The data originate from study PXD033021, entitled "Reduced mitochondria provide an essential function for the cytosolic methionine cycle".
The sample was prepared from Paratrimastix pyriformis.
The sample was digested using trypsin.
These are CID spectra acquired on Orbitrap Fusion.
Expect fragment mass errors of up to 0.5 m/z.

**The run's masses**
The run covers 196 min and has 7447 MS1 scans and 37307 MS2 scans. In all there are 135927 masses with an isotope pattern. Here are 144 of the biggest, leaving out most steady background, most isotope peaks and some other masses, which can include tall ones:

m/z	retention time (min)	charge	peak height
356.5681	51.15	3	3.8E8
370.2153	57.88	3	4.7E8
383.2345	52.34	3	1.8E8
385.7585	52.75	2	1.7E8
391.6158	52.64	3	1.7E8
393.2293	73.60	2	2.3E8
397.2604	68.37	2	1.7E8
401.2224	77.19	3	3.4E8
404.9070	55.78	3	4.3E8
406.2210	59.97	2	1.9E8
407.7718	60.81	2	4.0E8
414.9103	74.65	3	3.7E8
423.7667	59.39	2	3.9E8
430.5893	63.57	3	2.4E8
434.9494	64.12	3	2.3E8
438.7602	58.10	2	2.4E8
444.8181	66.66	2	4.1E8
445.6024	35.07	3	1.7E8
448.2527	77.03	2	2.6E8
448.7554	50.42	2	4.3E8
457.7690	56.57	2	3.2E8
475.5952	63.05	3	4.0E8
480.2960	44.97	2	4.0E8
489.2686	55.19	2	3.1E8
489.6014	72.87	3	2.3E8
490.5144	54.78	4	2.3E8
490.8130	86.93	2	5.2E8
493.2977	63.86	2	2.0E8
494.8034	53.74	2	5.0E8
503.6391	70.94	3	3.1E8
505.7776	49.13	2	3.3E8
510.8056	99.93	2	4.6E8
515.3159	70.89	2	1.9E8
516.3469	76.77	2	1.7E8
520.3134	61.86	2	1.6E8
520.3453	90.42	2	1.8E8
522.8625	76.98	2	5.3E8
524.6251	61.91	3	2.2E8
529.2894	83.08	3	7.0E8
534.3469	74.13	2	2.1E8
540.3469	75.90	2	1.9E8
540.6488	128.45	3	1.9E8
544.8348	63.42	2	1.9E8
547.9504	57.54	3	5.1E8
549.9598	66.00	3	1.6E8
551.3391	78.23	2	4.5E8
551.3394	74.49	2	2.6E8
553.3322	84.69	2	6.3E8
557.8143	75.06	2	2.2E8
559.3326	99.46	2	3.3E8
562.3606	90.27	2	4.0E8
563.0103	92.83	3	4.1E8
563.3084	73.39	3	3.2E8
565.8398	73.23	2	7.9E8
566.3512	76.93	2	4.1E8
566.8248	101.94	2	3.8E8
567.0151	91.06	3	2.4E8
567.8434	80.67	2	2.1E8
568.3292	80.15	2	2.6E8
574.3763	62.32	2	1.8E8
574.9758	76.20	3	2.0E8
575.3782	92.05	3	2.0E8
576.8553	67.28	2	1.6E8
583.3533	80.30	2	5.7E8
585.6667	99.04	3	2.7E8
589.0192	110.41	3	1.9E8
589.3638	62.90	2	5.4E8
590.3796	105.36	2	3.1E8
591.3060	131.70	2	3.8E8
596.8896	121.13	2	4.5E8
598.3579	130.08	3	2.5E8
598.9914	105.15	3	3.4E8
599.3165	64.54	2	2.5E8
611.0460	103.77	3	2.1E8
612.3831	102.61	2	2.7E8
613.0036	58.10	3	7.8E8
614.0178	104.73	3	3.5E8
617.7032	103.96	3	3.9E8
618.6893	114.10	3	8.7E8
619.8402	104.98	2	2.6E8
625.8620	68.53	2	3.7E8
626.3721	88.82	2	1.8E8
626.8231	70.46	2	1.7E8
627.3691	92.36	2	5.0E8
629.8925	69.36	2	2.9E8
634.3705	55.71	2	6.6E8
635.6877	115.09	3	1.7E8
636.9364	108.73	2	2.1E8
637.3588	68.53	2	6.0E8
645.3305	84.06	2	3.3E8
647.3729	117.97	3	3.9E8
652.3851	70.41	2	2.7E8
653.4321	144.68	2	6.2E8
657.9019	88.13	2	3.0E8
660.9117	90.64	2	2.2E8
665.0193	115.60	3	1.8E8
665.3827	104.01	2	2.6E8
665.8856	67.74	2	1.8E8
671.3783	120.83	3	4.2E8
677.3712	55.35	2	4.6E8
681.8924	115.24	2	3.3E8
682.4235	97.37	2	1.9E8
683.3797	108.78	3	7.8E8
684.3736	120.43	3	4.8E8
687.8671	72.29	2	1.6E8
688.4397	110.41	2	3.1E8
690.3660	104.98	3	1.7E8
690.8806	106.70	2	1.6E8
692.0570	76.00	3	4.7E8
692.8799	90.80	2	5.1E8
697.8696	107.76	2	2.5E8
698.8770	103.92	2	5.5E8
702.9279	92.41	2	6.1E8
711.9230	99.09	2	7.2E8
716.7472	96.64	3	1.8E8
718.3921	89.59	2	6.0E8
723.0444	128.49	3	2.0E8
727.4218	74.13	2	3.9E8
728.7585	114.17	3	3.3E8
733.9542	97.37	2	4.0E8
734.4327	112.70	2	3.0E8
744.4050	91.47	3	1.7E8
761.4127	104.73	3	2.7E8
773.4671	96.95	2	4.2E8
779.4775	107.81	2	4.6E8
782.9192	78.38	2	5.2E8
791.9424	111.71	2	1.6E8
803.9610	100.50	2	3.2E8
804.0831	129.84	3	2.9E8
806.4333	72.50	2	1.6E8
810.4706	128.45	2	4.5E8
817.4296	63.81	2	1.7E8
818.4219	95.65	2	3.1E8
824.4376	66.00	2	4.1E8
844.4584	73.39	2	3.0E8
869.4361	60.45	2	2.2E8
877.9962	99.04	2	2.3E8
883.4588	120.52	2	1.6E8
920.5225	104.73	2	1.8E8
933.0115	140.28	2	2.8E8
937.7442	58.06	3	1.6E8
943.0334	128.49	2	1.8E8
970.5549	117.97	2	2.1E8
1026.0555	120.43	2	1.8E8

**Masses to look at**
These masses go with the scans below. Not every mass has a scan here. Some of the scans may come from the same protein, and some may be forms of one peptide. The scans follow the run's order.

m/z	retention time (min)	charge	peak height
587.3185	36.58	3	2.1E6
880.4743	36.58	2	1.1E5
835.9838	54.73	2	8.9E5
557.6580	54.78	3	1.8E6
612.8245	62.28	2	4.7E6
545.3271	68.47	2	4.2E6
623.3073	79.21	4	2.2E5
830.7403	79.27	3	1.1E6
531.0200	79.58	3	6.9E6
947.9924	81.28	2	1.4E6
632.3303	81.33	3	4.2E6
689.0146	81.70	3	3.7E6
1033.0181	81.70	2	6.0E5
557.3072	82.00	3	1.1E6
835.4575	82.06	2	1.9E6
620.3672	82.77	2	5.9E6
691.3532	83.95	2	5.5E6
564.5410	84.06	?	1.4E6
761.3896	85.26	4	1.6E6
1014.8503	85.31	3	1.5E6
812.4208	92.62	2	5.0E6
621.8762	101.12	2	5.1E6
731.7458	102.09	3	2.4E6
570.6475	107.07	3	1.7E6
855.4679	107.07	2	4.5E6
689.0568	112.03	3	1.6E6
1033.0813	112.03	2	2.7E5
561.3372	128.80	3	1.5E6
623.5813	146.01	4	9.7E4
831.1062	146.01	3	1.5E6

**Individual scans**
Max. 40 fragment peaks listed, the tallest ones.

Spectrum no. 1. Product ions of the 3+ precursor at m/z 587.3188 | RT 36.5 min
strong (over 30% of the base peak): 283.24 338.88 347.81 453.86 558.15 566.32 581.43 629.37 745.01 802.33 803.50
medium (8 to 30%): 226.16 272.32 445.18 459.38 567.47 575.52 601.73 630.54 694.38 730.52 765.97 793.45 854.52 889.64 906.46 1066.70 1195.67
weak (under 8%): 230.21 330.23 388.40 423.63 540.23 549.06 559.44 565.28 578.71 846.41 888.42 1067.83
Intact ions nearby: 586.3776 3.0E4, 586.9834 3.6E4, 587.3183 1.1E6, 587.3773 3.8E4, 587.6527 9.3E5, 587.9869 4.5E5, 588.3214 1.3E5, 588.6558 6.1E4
Candidate peptides:
* [TMT6plex]-ASAVAPQPDEHRPR | 0.99
Explained peaks: b3++ at 230.21 | y2 at 272.32 | y4++ at 283.24 | y5++ at 347.81 | b2 at 388.40 | y7++ at 453.86 | b3 at 459.38 | b4-H2O at 540.23 | y4 at 565.28 | y9++ at 566.32 | precursor-H2O+++ at 581.43 | y10++ at 601.73 | b5 at 629.37 | b5 isotope at 630.54 | y5 at 694.38 | y13++ at 730.52 | b12++ at 745.01 | b13++ at 793.45 | b7 at 854.52 | y7-H2O at 888.42 | y7 at 906.46 | b9 at 1066.70 | b9 isotope at 1067.83 | b10 at 1195.67

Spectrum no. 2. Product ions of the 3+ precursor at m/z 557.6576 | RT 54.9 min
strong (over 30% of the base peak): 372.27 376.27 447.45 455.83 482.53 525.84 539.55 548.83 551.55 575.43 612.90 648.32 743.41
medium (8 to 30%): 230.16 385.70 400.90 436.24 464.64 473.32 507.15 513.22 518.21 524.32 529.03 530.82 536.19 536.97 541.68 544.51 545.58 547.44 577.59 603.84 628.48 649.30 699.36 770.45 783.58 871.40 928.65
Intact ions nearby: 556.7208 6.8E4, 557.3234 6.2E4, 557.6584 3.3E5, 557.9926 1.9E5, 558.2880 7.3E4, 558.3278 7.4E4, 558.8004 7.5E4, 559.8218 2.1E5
Candidate peptides:
* [TMT6plex]-QAGAAAATGPAGAAK[TMT6plex] | 0.99
Explained peaks: y6++ at 372.27 | y1 at 376.27 | b7++ at 385.70 | y7++ at 400.90 | b8++ at 436.24 | y2 at 447.45 | b9-H2O++ at 455.83 | b9++ at 464.64 | b10++ or y10-H2O++ at 513.22 | y3 at 518.21 | b11++ at 548.83 | y4 at 575.43 | b12++ at 577.59 | b13-H2O++ at 603.84 | b13++ at 612.90 | b5 or y5-H2O at 628.48 | b14++ at 648.32 | b6 at 699.36 | y6 at 743.41 | b7 at 770.45 | b8 at 871.40 | b9 at 928.65

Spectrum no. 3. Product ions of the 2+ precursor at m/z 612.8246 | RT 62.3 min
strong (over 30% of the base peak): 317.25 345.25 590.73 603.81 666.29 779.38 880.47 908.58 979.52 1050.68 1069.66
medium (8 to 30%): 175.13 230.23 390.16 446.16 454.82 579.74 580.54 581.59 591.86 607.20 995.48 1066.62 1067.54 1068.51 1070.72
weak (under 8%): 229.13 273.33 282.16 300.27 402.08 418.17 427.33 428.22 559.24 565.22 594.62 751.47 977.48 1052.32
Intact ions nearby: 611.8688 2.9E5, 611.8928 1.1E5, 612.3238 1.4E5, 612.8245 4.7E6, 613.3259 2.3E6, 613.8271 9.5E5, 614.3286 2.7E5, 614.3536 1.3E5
Candidate peptides:
* [TMT6plex]-DTYGIEAAR | 0.99
Explained peaks: y1 at 175.13 | y2-NH3 at 229.13 | y3 or a1 at 317.25 | b1 at 345.25 | y7++ at 390.16 | a2 at 418.17 | y4 or b2 at 446.16 | y5 at 559.24 | precursor-H2O++ at 603.81 | b4 at 666.29 | a5 at 751.47 | y7 at 779.38 | y8 at 880.47 | b6 at 908.58 | b7 at 979.52 | b8 at 1050.68

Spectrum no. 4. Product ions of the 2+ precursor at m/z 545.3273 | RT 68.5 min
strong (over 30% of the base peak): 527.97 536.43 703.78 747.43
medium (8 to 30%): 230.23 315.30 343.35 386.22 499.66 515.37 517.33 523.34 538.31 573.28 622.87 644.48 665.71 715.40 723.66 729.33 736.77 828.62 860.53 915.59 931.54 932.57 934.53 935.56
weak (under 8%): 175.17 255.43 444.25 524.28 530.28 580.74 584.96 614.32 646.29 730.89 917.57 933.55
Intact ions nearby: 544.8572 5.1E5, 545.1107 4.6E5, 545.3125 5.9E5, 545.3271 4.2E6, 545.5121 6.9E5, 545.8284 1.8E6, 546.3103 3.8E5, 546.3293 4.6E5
Candidate peptides:
* [TMT6plex]-LTEAALSR | 0.99
Explained peaks: y1 at 175.17 | a1 at 315.30 | b1 at 343.35 | b2 at 444.25 | y5 at 517.33 | precursor-H2O++ at 536.43 | b3 at 573.28 | b4 at 644.48 | y6 at 646.29 | b5 at 715.40 | y7 at 747.43 | b6 at 828.62 | b7 at 915.59

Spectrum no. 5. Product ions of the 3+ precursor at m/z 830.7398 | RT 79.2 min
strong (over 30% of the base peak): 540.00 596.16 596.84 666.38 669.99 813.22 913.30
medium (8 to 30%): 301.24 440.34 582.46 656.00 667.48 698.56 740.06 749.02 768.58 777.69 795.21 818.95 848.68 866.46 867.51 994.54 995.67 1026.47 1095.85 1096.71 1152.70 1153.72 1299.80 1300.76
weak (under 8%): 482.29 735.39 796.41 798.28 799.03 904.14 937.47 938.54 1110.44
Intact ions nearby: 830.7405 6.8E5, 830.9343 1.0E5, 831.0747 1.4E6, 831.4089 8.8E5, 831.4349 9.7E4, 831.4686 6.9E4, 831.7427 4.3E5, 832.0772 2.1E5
Candidate peptides:
* [TMT6plex]-APPGGGC[Carbamidomethyl]HDIFGTGAAEPEPAPR | 0.99
Explained peaks: b1 at 301.24 | y4 at 440.34 | b8++ at 482.29 | b9++ at 540.00 | b10++ at 596.16 | y6 or b6 at 666.38 | b11++ at 669.99 | b12++ or y21+++ at 698.56 | b13-H2O++ at 740.06 | b13++ at 749.02 | b14-H2O++ at 768.58 | b14++ at 777.69 | b15++ at 813.22 | b16++ at 848.68 | y8 at 866.46 | y8 isotope at 867.51 | y17++ or b17++ at 913.30 | y9 at 937.47 | y10 at 994.54 | y10 isotope at 995.67 | b19++ at 1026.47 | y22++ at 1095.85 | b21++ at 1110.44 | y12 at 1152.70 | y12 isotope at 1153.72 | y13 at 1299.80 | y13 isotope at 1300.76

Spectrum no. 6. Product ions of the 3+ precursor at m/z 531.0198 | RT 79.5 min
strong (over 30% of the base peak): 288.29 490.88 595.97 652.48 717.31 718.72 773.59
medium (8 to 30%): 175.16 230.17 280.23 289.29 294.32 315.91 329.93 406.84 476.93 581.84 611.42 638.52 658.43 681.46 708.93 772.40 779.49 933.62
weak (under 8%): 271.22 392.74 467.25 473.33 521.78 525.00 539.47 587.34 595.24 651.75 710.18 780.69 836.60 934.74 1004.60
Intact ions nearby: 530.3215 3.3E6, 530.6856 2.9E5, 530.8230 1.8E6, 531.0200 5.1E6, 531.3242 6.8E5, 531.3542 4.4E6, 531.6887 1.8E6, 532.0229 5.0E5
Candidate peptides:
* [TMT6plex]-K[TMT6plex]APGPAPLIIR | 0.99
Explained peaks: y1 at 175.16 | y2-NH3 at 271.22 | y2 at 288.29 | b1++ at 294.32 | b2++ at 329.93 | b4++ at 406.84 | y9++ at 467.25 | b6++ at 490.88 | precursor-H2O+++ at 525.00 | b7++ at 539.47 | b8++ at 595.97 | y5 at 611.42 | b9++ at 652.48 | b2 at 658.43 | b10++ at 708.93 | y7 at 779.49 | y8 at 836.60 | y9 at 933.62 | y9 isotope at 934.74 | y10 at 1004.60

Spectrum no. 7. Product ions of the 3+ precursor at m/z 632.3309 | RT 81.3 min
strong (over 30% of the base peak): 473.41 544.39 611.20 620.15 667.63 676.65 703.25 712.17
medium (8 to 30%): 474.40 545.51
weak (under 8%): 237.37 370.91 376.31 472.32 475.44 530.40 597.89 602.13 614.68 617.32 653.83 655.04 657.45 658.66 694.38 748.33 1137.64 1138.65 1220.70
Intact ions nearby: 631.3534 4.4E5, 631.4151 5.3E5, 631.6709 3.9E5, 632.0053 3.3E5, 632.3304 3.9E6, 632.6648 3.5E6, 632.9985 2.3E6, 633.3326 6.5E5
Candidate peptides:
* [TMT6plex]-SVNSMC[Carbamidomethyl]DNTLAPK[TMT6plex] | 0.99
Explained peaks: y2++ at 237.37 | y5-H2O++ at 370.91 | y1 at 376.31 | y2 at 473.41 | y2 isotope at 474.40 | b3 at 530.40 | y3 at 544.39 | y3 isotope at 545.51 | b4 at 617.32 | b9++ at 620.15 | y4 at 657.45 | b10-H2O++ at 667.63 | b10++ at 676.65 | b11++ at 712.17 | b5 at 748.33

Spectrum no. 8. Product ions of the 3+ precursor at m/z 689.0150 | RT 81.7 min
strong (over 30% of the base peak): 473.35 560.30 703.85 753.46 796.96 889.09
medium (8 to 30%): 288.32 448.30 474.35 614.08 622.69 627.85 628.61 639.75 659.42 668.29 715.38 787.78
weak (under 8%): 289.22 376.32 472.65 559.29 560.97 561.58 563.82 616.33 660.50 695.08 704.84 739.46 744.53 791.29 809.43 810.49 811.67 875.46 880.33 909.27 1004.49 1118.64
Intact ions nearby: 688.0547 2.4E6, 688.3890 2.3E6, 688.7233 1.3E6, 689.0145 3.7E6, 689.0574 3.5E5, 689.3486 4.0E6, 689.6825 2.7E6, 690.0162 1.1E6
Candidate peptides:
* [TMT6plex]-SMPAVC[Carbamidomethyl]ENC[Carbamidomethyl]GAVSPK[TMT6plex] | 0.99
Explained peaks: y1 at 376.32 | b2 at 448.30 | y2 at 473.35 | y3 at 560.30 | b4 at 616.33 | b9++ at 639.75 | y4 at 659.42 | y4 isotope at 660.50 | b10++ at 668.29 | b11++ at 703.85 | b5 at 715.38 | b12-H2O++ at 744.53 | b12++ at 753.46 | b13-H2O++ at 787.78 | b13++ at 796.96 | y13++ at 809.43 | b6 at 875.46 | b7 at 1004.49 | b8 at 1118.64

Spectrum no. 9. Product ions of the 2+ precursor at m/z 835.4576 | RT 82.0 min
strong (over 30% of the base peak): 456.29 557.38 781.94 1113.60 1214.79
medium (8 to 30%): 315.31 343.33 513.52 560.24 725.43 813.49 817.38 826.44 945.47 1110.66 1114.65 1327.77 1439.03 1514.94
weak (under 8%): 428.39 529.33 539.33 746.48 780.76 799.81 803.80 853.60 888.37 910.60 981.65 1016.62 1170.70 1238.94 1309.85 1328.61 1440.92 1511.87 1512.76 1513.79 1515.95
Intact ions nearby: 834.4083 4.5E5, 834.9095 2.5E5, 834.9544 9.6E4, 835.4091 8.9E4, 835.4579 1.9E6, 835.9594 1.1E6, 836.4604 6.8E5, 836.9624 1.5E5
Candidate peptides:
* [TMT6plex]-LLTPAGAGAEGAAEGR | 0.99
Explained peaks: a1 at 315.31 | b1 at 343.33 | a2 at 428.39 | b2 at 456.29 | a3 at 529.33 | b3-H2O at 539.33 | b3 at 557.38 | y6 at 560.24 | b5 at 725.43 | y9 at 817.38 | precursor-H2O++ at 826.44 | b7 at 853.60 | y10 at 888.37 | b8 at 910.60 | y11 at 945.47 | b9 at 981.65 | y12 at 1016.62 | b10 at 1110.66 | y13 at 1113.60 | y13 isotope at 1114.65 | y14 at 1214.79 | b13 at 1309.85 | y15 at 1327.77 | y15 isotope at 1328.61

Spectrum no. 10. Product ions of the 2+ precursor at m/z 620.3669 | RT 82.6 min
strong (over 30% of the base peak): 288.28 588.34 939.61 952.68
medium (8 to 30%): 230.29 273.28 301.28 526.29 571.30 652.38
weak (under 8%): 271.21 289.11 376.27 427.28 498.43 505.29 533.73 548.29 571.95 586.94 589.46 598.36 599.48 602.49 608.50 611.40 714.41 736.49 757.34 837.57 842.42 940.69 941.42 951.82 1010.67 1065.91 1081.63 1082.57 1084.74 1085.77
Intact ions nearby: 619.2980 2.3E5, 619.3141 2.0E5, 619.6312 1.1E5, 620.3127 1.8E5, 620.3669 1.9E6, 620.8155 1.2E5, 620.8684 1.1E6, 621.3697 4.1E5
Candidate peptides:
* [TMT6plex]-APGAPLTDLR | 0.99
Explained peaks: y2-NH3 at 271.21 | a1 at 273.28 | y2 at 288.28 | b1 at 301.28 | b4 at 526.29 | y5-H2O at 599.48 | precursor-H2O++ at 611.40 | y6 at 714.41 | b6 at 736.49 | b7 at 837.57 | y9 at 939.61 | y9 isotope at 940.69 | b8 at 952.68 | b9 at 1065.91

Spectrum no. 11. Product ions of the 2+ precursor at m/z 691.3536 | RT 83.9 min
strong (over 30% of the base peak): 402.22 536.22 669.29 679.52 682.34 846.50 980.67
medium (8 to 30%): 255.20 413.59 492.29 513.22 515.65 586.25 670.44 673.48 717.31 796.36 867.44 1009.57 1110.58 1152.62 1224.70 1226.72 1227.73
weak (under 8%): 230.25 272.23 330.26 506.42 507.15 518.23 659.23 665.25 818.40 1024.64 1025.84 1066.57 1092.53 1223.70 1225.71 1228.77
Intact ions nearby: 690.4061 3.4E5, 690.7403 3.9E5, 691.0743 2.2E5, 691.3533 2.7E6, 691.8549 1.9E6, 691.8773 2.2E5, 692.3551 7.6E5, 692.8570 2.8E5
Candidate peptides:
* [TMT6plex]-GDLAMEYTPR | 0.99
Explained peaks: y2-NH3 at 255.20 | y2 at 272.23 | b2 at 402.22 | y4-H2O at 518.23 | y4 at 536.22 | b4 at 586.25 | y5 at 665.25 | precursor-H2O++ at 682.34 | b5 at 717.31 | y6 at 796.36 | a6 at 818.40 | b6 at 846.50 | y7 at 867.44 | y8 at 980.67 | b7 at 1009.57 | b8-H2O at 1092.53 | b8 at 1110.58

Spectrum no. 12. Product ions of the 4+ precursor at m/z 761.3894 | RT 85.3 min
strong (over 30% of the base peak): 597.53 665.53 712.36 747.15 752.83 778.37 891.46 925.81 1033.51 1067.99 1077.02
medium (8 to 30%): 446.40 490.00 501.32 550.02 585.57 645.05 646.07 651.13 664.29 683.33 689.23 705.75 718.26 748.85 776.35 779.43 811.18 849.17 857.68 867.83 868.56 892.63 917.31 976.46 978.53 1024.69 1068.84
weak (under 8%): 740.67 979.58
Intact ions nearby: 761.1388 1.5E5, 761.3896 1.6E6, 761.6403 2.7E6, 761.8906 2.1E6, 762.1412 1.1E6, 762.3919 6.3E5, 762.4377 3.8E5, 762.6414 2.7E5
Candidate peptides:
* [TMT6plex]-AEAYNISNTDNQYC[Carbamidomethyl]APTTGK[TMT6plex]PLR | 0.99
Explained peaks: b3 at 501.32 | y8++ at 550.02 | y9++ at 585.57 | y15+++ at 651.13 | b4 at 664.29 | y10++ at 665.53 | y16+++ at 689.23 | y17+++ at 718.26 | y11++ at 747.15 | b12++ at 776.35 | b5 at 778.37 | b5 isotope at 779.43 | y12++ at 811.18 | b13++ at 857.68 | y13++ at 867.83 | b6 at 891.46 | b6 isotope at 892.63 | y14++ at 925.81 | y15++ at 976.46 | b7 at 978.53 | b7 isotope at 979.58 | y16++ at 1033.51 | y17++ at 1077.02

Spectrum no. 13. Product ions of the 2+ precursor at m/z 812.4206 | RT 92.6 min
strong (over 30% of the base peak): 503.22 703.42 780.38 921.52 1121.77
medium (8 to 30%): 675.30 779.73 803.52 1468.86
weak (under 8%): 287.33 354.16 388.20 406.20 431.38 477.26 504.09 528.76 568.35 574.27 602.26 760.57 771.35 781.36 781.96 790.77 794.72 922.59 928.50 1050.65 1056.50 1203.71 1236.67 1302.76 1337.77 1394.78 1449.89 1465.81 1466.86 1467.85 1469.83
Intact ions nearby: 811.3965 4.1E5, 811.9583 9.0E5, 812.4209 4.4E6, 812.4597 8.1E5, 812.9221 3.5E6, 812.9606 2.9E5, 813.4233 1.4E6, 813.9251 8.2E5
Candidate peptides:
* [TMT6plex]-GTDAEPQQFVFR | 0.99
Explained peaks: b1 at 287.33 | b2 at 388.20 | b3 at 503.22 | b3 isotope at 504.09 | y4 at 568.35 | b4 at 574.27 | a5 at 675.30 | b5 at 703.42 | precursor-H2O++ at 803.52 | y7 at 921.52 | y7 isotope at 922.59 | b7 at 928.50 | y8 at 1050.65 | b8 at 1056.50 | y9 at 1121.77 | b9 at 1203.71 | y10 at 1236.67 | b10 at 1302.76 | y11 at 1337.77 | b11 at 1449.89

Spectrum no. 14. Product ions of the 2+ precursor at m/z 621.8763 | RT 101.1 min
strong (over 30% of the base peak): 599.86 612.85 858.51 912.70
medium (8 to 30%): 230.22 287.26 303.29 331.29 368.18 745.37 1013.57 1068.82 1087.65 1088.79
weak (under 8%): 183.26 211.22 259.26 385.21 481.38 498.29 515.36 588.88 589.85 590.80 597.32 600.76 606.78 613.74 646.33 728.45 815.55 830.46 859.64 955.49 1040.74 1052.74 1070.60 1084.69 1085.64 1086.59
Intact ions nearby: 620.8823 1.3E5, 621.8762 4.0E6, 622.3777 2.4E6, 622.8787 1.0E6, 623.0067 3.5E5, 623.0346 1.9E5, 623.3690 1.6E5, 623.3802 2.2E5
Candidate peptides:
* [TMT6plex]-TPSMVLPIR | 0.99
Explained peaks: a1 at 303.29 | b1 at 331.29 | y3-NH3 at 368.18 | y3 at 385.21 | y4-NH3 at 481.38 | b3 at 515.36 | y5 at 597.32 | precursor-H2O++ at 612.85 | b4 at 646.33 | y6 at 728.45 | b5 at 745.37 | y7 at 815.55 | a6 at 830.46 | b6 at 858.51 | b6 isotope at 859.64 | y8 at 912.70 | b7 at 955.49 | a8 at 1040.74 | b8 at 1068.82

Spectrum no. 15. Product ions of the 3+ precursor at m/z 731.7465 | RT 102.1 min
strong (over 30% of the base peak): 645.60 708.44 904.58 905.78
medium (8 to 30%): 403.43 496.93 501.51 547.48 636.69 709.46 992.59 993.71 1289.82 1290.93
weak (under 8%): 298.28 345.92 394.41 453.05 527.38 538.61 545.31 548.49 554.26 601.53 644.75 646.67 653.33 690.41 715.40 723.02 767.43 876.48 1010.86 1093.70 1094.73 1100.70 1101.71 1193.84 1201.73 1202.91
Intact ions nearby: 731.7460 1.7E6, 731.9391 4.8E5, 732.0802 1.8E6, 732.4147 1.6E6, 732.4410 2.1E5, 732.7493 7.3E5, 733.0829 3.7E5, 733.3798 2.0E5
Candidate peptides:
* [TMT6plex]-TLTYPVPVTPQNVEHLR | 0.99
Explained peaks: b5++ at 403.43 | y8++ at 496.93 | b7++ at 501.51 | b3-H2O at 527.38 | b3 at 545.31 | y9++ at 547.48 | y4 at 554.26 | b9++ at 601.53 | y11-H2O++ or y11-NH3++ at 636.69 | y11++ at 645.60 | y5 at 653.33 | b4-H2O at 690.41 | b4 at 708.44 | b4 isotope at 709.46 | y6 at 767.43 | b6 at 904.58 | y8 at 992.59 | y8 isotope at 993.71 | y9 at 1093.70 | b8 at 1100.70 | b8 isotope at 1101.71 | b9 at 1201.73 | y11 at 1289.82

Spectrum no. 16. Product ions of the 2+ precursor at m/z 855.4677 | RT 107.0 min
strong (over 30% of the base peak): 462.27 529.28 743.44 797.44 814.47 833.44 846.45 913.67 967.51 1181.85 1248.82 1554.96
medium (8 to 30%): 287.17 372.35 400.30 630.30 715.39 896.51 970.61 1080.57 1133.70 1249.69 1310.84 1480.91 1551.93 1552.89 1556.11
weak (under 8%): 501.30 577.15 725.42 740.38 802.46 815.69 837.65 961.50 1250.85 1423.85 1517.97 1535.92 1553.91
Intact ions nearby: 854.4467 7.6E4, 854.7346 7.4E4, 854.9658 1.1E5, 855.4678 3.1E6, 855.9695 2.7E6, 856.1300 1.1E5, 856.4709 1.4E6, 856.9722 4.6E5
Candidate peptides:
* [TMT6plex]-GLETLAVGYDSTVR | 0.99
Explained peaks: b1 at 287.17 | a2 at 372.35 | b2 at 400.30 | y4 at 462.27 | a3 at 501.30 | b3 at 529.28 | y5 at 577.15 | b4 at 630.30 | a5 at 715.39 | b5-H2O at 725.42 | y6 at 740.38 | b5 at 743.44 | y7 at 797.44 | b6 at 814.47 | precursor-H2O++ at 846.45 | y8 at 896.51 | b7 at 913.67 | y9 at 967.51 | b8 at 970.61 | y10 at 1080.57 | b9 at 1133.70 | y11 at 1181.85 | b10 at 1248.82 | b10 isotope at 1249.69 | y12 at 1310.84 | y13 at 1423.85 | b13-H2O at 1517.97 | b13 at 1535.92

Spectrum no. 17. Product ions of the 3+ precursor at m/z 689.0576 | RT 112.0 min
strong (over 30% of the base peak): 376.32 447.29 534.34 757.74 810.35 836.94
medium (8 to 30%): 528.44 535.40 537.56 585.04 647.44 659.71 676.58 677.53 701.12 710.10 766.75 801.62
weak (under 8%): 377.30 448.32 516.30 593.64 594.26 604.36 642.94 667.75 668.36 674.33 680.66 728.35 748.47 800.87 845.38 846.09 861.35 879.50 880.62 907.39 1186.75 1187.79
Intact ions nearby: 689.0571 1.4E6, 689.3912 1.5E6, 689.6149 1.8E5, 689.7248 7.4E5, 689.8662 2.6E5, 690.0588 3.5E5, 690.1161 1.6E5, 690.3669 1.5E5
Candidate peptides:
* [TMT6plex]-VLQC[Carbamidomethyl]NQTIMTLSAK[TMT6plex] | 0.99
Explained peaks: y1 at 376.32 | y1 isotope at 377.30 | y2 at 447.29 | y2 isotope at 448.32 | y3-H2O at 516.30 | b7-H2O++ at 528.44 | y3 at 534.34 | y3 isotope at 535.40 | b7++ at 537.56 | b8-H2O++ at 585.04 | y4 at 647.44 | b9++ or y10-H2O++ at 659.71 | y10++ at 668.36 | b10-H2O++ at 701.12 | b10++ at 710.10 | b11-H2O++ at 757.74 | b11++ at 766.75 | b12++ at 810.35 | b13++ at 845.38 | y6 at 879.50 | y6 isotope at 880.62 | b8 at 1186.75

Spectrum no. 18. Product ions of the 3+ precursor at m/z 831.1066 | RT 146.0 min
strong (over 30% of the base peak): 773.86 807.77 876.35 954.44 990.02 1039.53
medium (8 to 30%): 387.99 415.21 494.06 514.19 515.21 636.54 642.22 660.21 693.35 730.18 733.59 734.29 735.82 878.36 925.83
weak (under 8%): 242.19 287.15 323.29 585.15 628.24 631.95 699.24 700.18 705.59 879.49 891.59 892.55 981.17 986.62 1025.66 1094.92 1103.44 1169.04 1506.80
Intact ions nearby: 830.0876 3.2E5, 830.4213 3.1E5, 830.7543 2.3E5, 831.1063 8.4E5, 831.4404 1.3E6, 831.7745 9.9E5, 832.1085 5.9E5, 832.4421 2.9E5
Candidate peptides:
* [Acetyl]-MLQVAGVHFGFFEPDEIRK[TMT6plex] | 0.99
Explained peaks: b2 at 287.15 | y3++ at 323.29 | y4++ at 387.99 | b3 at 415.21 | y6++ at 494.06 | b4 at 514.19 | b4 isotope at 515.21 | b5 at 585.15 | y8++ at 631.95 | y14+++ at 636.54 | b6 at 642.22 | y15+++ at 660.21 | y16+++ at 693.35 | y9++ at 705.59 | y10++ at 734.29 | y17+++ at 735.82 | y18+++ at 773.86 | y11++ at 807.77 | y12++ at 876.35 | b8 at 878.36 | b8 isotope at 879.49 | y13++ at 925.83 | y14++ at 954.44 | y6 at 986.62 | y15++ at 990.02 | y16++ at 1039.53 | y17++ at 1103.44

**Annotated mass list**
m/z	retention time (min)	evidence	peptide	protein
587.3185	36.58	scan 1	[TMT6plex]-ASAVAPQPDEHRPR	DNA-directed RNA polymerase subunit (A0ABQ8UK52)
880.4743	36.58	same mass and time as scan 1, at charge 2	[TMT6plex]-ASAVAPQPDEHRPR	DNA-directed RNA polymerase subunit (A0ABQ8UK52)
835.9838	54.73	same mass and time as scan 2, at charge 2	[TMT6plex]-QAGAAAATGPAGAAK[TMT6plex]	DNA-directed RNA polymerase subunit (A0ABQ8UK52)
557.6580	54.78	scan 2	[TMT6plex]-QAGAAAATGPAGAAK[TMT6plex]	DNA-directed RNA polymerase subunit (A0ABQ8UK52)
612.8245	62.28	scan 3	[TMT6plex]-DTYGIEAAR	DNA-directed RNA polymerase subunit (A0ABQ8UK52)
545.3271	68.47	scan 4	[TMT6plex]-LTEAALSR	DNA-directed RNA polymerase subunit (A0ABQ8UK52)
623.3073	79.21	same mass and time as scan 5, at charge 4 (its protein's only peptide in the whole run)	[TMT6plex]-APPGGGC[Carbamidomethyl]HDIFGTGAAEPEPAPR	Jupiter microtubule associated homolog 1b (A0ABQ8UPA5) (rests on one peptide)
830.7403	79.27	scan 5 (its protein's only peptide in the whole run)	[TMT6plex]-APPGGGC[Carbamidomethyl]HDIFGTGAAEPEPAPR	Jupiter microtubule associated homolog 1b (A0ABQ8UPA5) (rests on one peptide)
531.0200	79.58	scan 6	[TMT6plex]-K[TMT6plex]APGPAPLIIR	DNA-directed RNA polymerase subunit (A0ABQ8UK52)
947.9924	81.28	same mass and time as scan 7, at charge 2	[TMT6plex]-SVNSMC[Carbamidomethyl]DNTLAPK[TMT6plex]	DNA-directed RNA polymerase subunit (A0ABQ8UK52)
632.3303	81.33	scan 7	[TMT6plex]-SVNSMC[Carbamidomethyl]DNTLAPK[TMT6plex]	DNA-directed RNA polymerase subunit (A0ABQ8UK52)
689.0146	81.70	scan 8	[TMT6plex]-SMPAVC[Carbamidomethyl]ENC[Carbamidomethyl]GAVSPK[TMT6plex]	DNA-directed RNA polymerase subunit (A0ABQ8UK52)
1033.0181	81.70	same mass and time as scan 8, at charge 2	[TMT6plex]-SMPAVC[Carbamidomethyl]ENC[Carbamidomethyl]GAVSPK[TMT6plex]	DNA-directed RNA polymerase subunit (A0ABQ8UK52)
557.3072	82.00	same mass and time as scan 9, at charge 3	[TMT6plex]-LLTPAGAGAEGAAEGR	DNA-directed RNA polymerase subunit (A0ABQ8UK52)
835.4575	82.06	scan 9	[TMT6plex]-LLTPAGAGAEGAAEGR	DNA-directed RNA polymerase subunit (A0ABQ8UK52)
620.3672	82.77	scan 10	[TMT6plex]-APGAPLTDLR	DNA-directed RNA polymerase subunit (A0ABQ8UK52)
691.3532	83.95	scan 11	[TMT6plex]-GDLAMEYTPR	DNA-directed RNA polymerase subunit (A0ABQ8UK52)
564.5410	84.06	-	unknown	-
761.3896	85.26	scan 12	[TMT6plex]-AEAYNISNTDNQYC[Carbamidomethyl]APTTGK[TMT6plex]PLR	DNA-directed RNA polymerase subunit (A0ABQ8UK52)
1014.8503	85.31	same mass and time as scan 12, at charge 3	[TMT6plex]-AEAYNISNTDNQYC[Carbamidomethyl]APTTGK[TMT6plex]PLR	DNA-directed RNA polymerase subunit (A0ABQ8UK52)
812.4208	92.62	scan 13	[TMT6plex]-GTDAEPQQFVFR	DNA-directed RNA polymerase subunit (A0ABQ8UK52)
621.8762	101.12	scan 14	[TMT6plex]-TPSMVLPIR	DNA-directed RNA polymerase subunit (A0ABQ8UK52)
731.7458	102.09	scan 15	[TMT6plex]-TLTYPVPVTPQNVEHLR	DNA-directed RNA polymerase subunit (A0ABQ8UK52)
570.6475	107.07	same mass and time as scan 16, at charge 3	[TMT6plex]-GLETLAVGYDSTVR	DNA-directed RNA polymerase subunit (A0ABQ8UK52)
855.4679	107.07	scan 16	[TMT6plex]-GLETLAVGYDSTVR	DNA-directed RNA polymerase subunit (A0ABQ8UK52)
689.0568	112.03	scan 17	[TMT6plex]-VLQC[Carbamidomethyl]NQTIMTLSAK[TMT6plex]	DNA-directed RNA polymerase subunit (A0ABQ8UK52)
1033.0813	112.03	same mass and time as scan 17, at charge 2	[TMT6plex]-VLQC[Carbamidomethyl]NQTIMTLSAK[TMT6plex]	DNA-directed RNA polymerase subunit (A0ABQ8UK52)
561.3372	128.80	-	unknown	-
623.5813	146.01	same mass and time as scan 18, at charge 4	[Acetyl]-MLQVAGVHFGFFEPDEIRK[TMT6plex]	DNA-directed RNA polymerase subunit (A0ABQ8UK52)
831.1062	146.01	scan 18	[Acetyl]-MLQVAGVHFGFFEPDEIRK[TMT6plex]	DNA-directed RNA polymerase subunit (A0ABQ8UK52)

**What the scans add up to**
- Scans 1, 2, 3, 4, 6, 7, 8, 9, 10, 11, 12, 13, 14, 15, 16, 17 and 18: 17 peptides of DNA-directed RNA polymerase subunit (PAPYR_4329, A0ABQ8UK52). These scans cover residues 1-19, 181-190, 210-224, 456-469, 523-535, 596-612, 653-668, 742-764, 960-969, 1119-1132, 1326-1334, 1369-1383, 1656-1678, 1758-1766, 1829-1836 and 1922-1935 of its 1959 residues.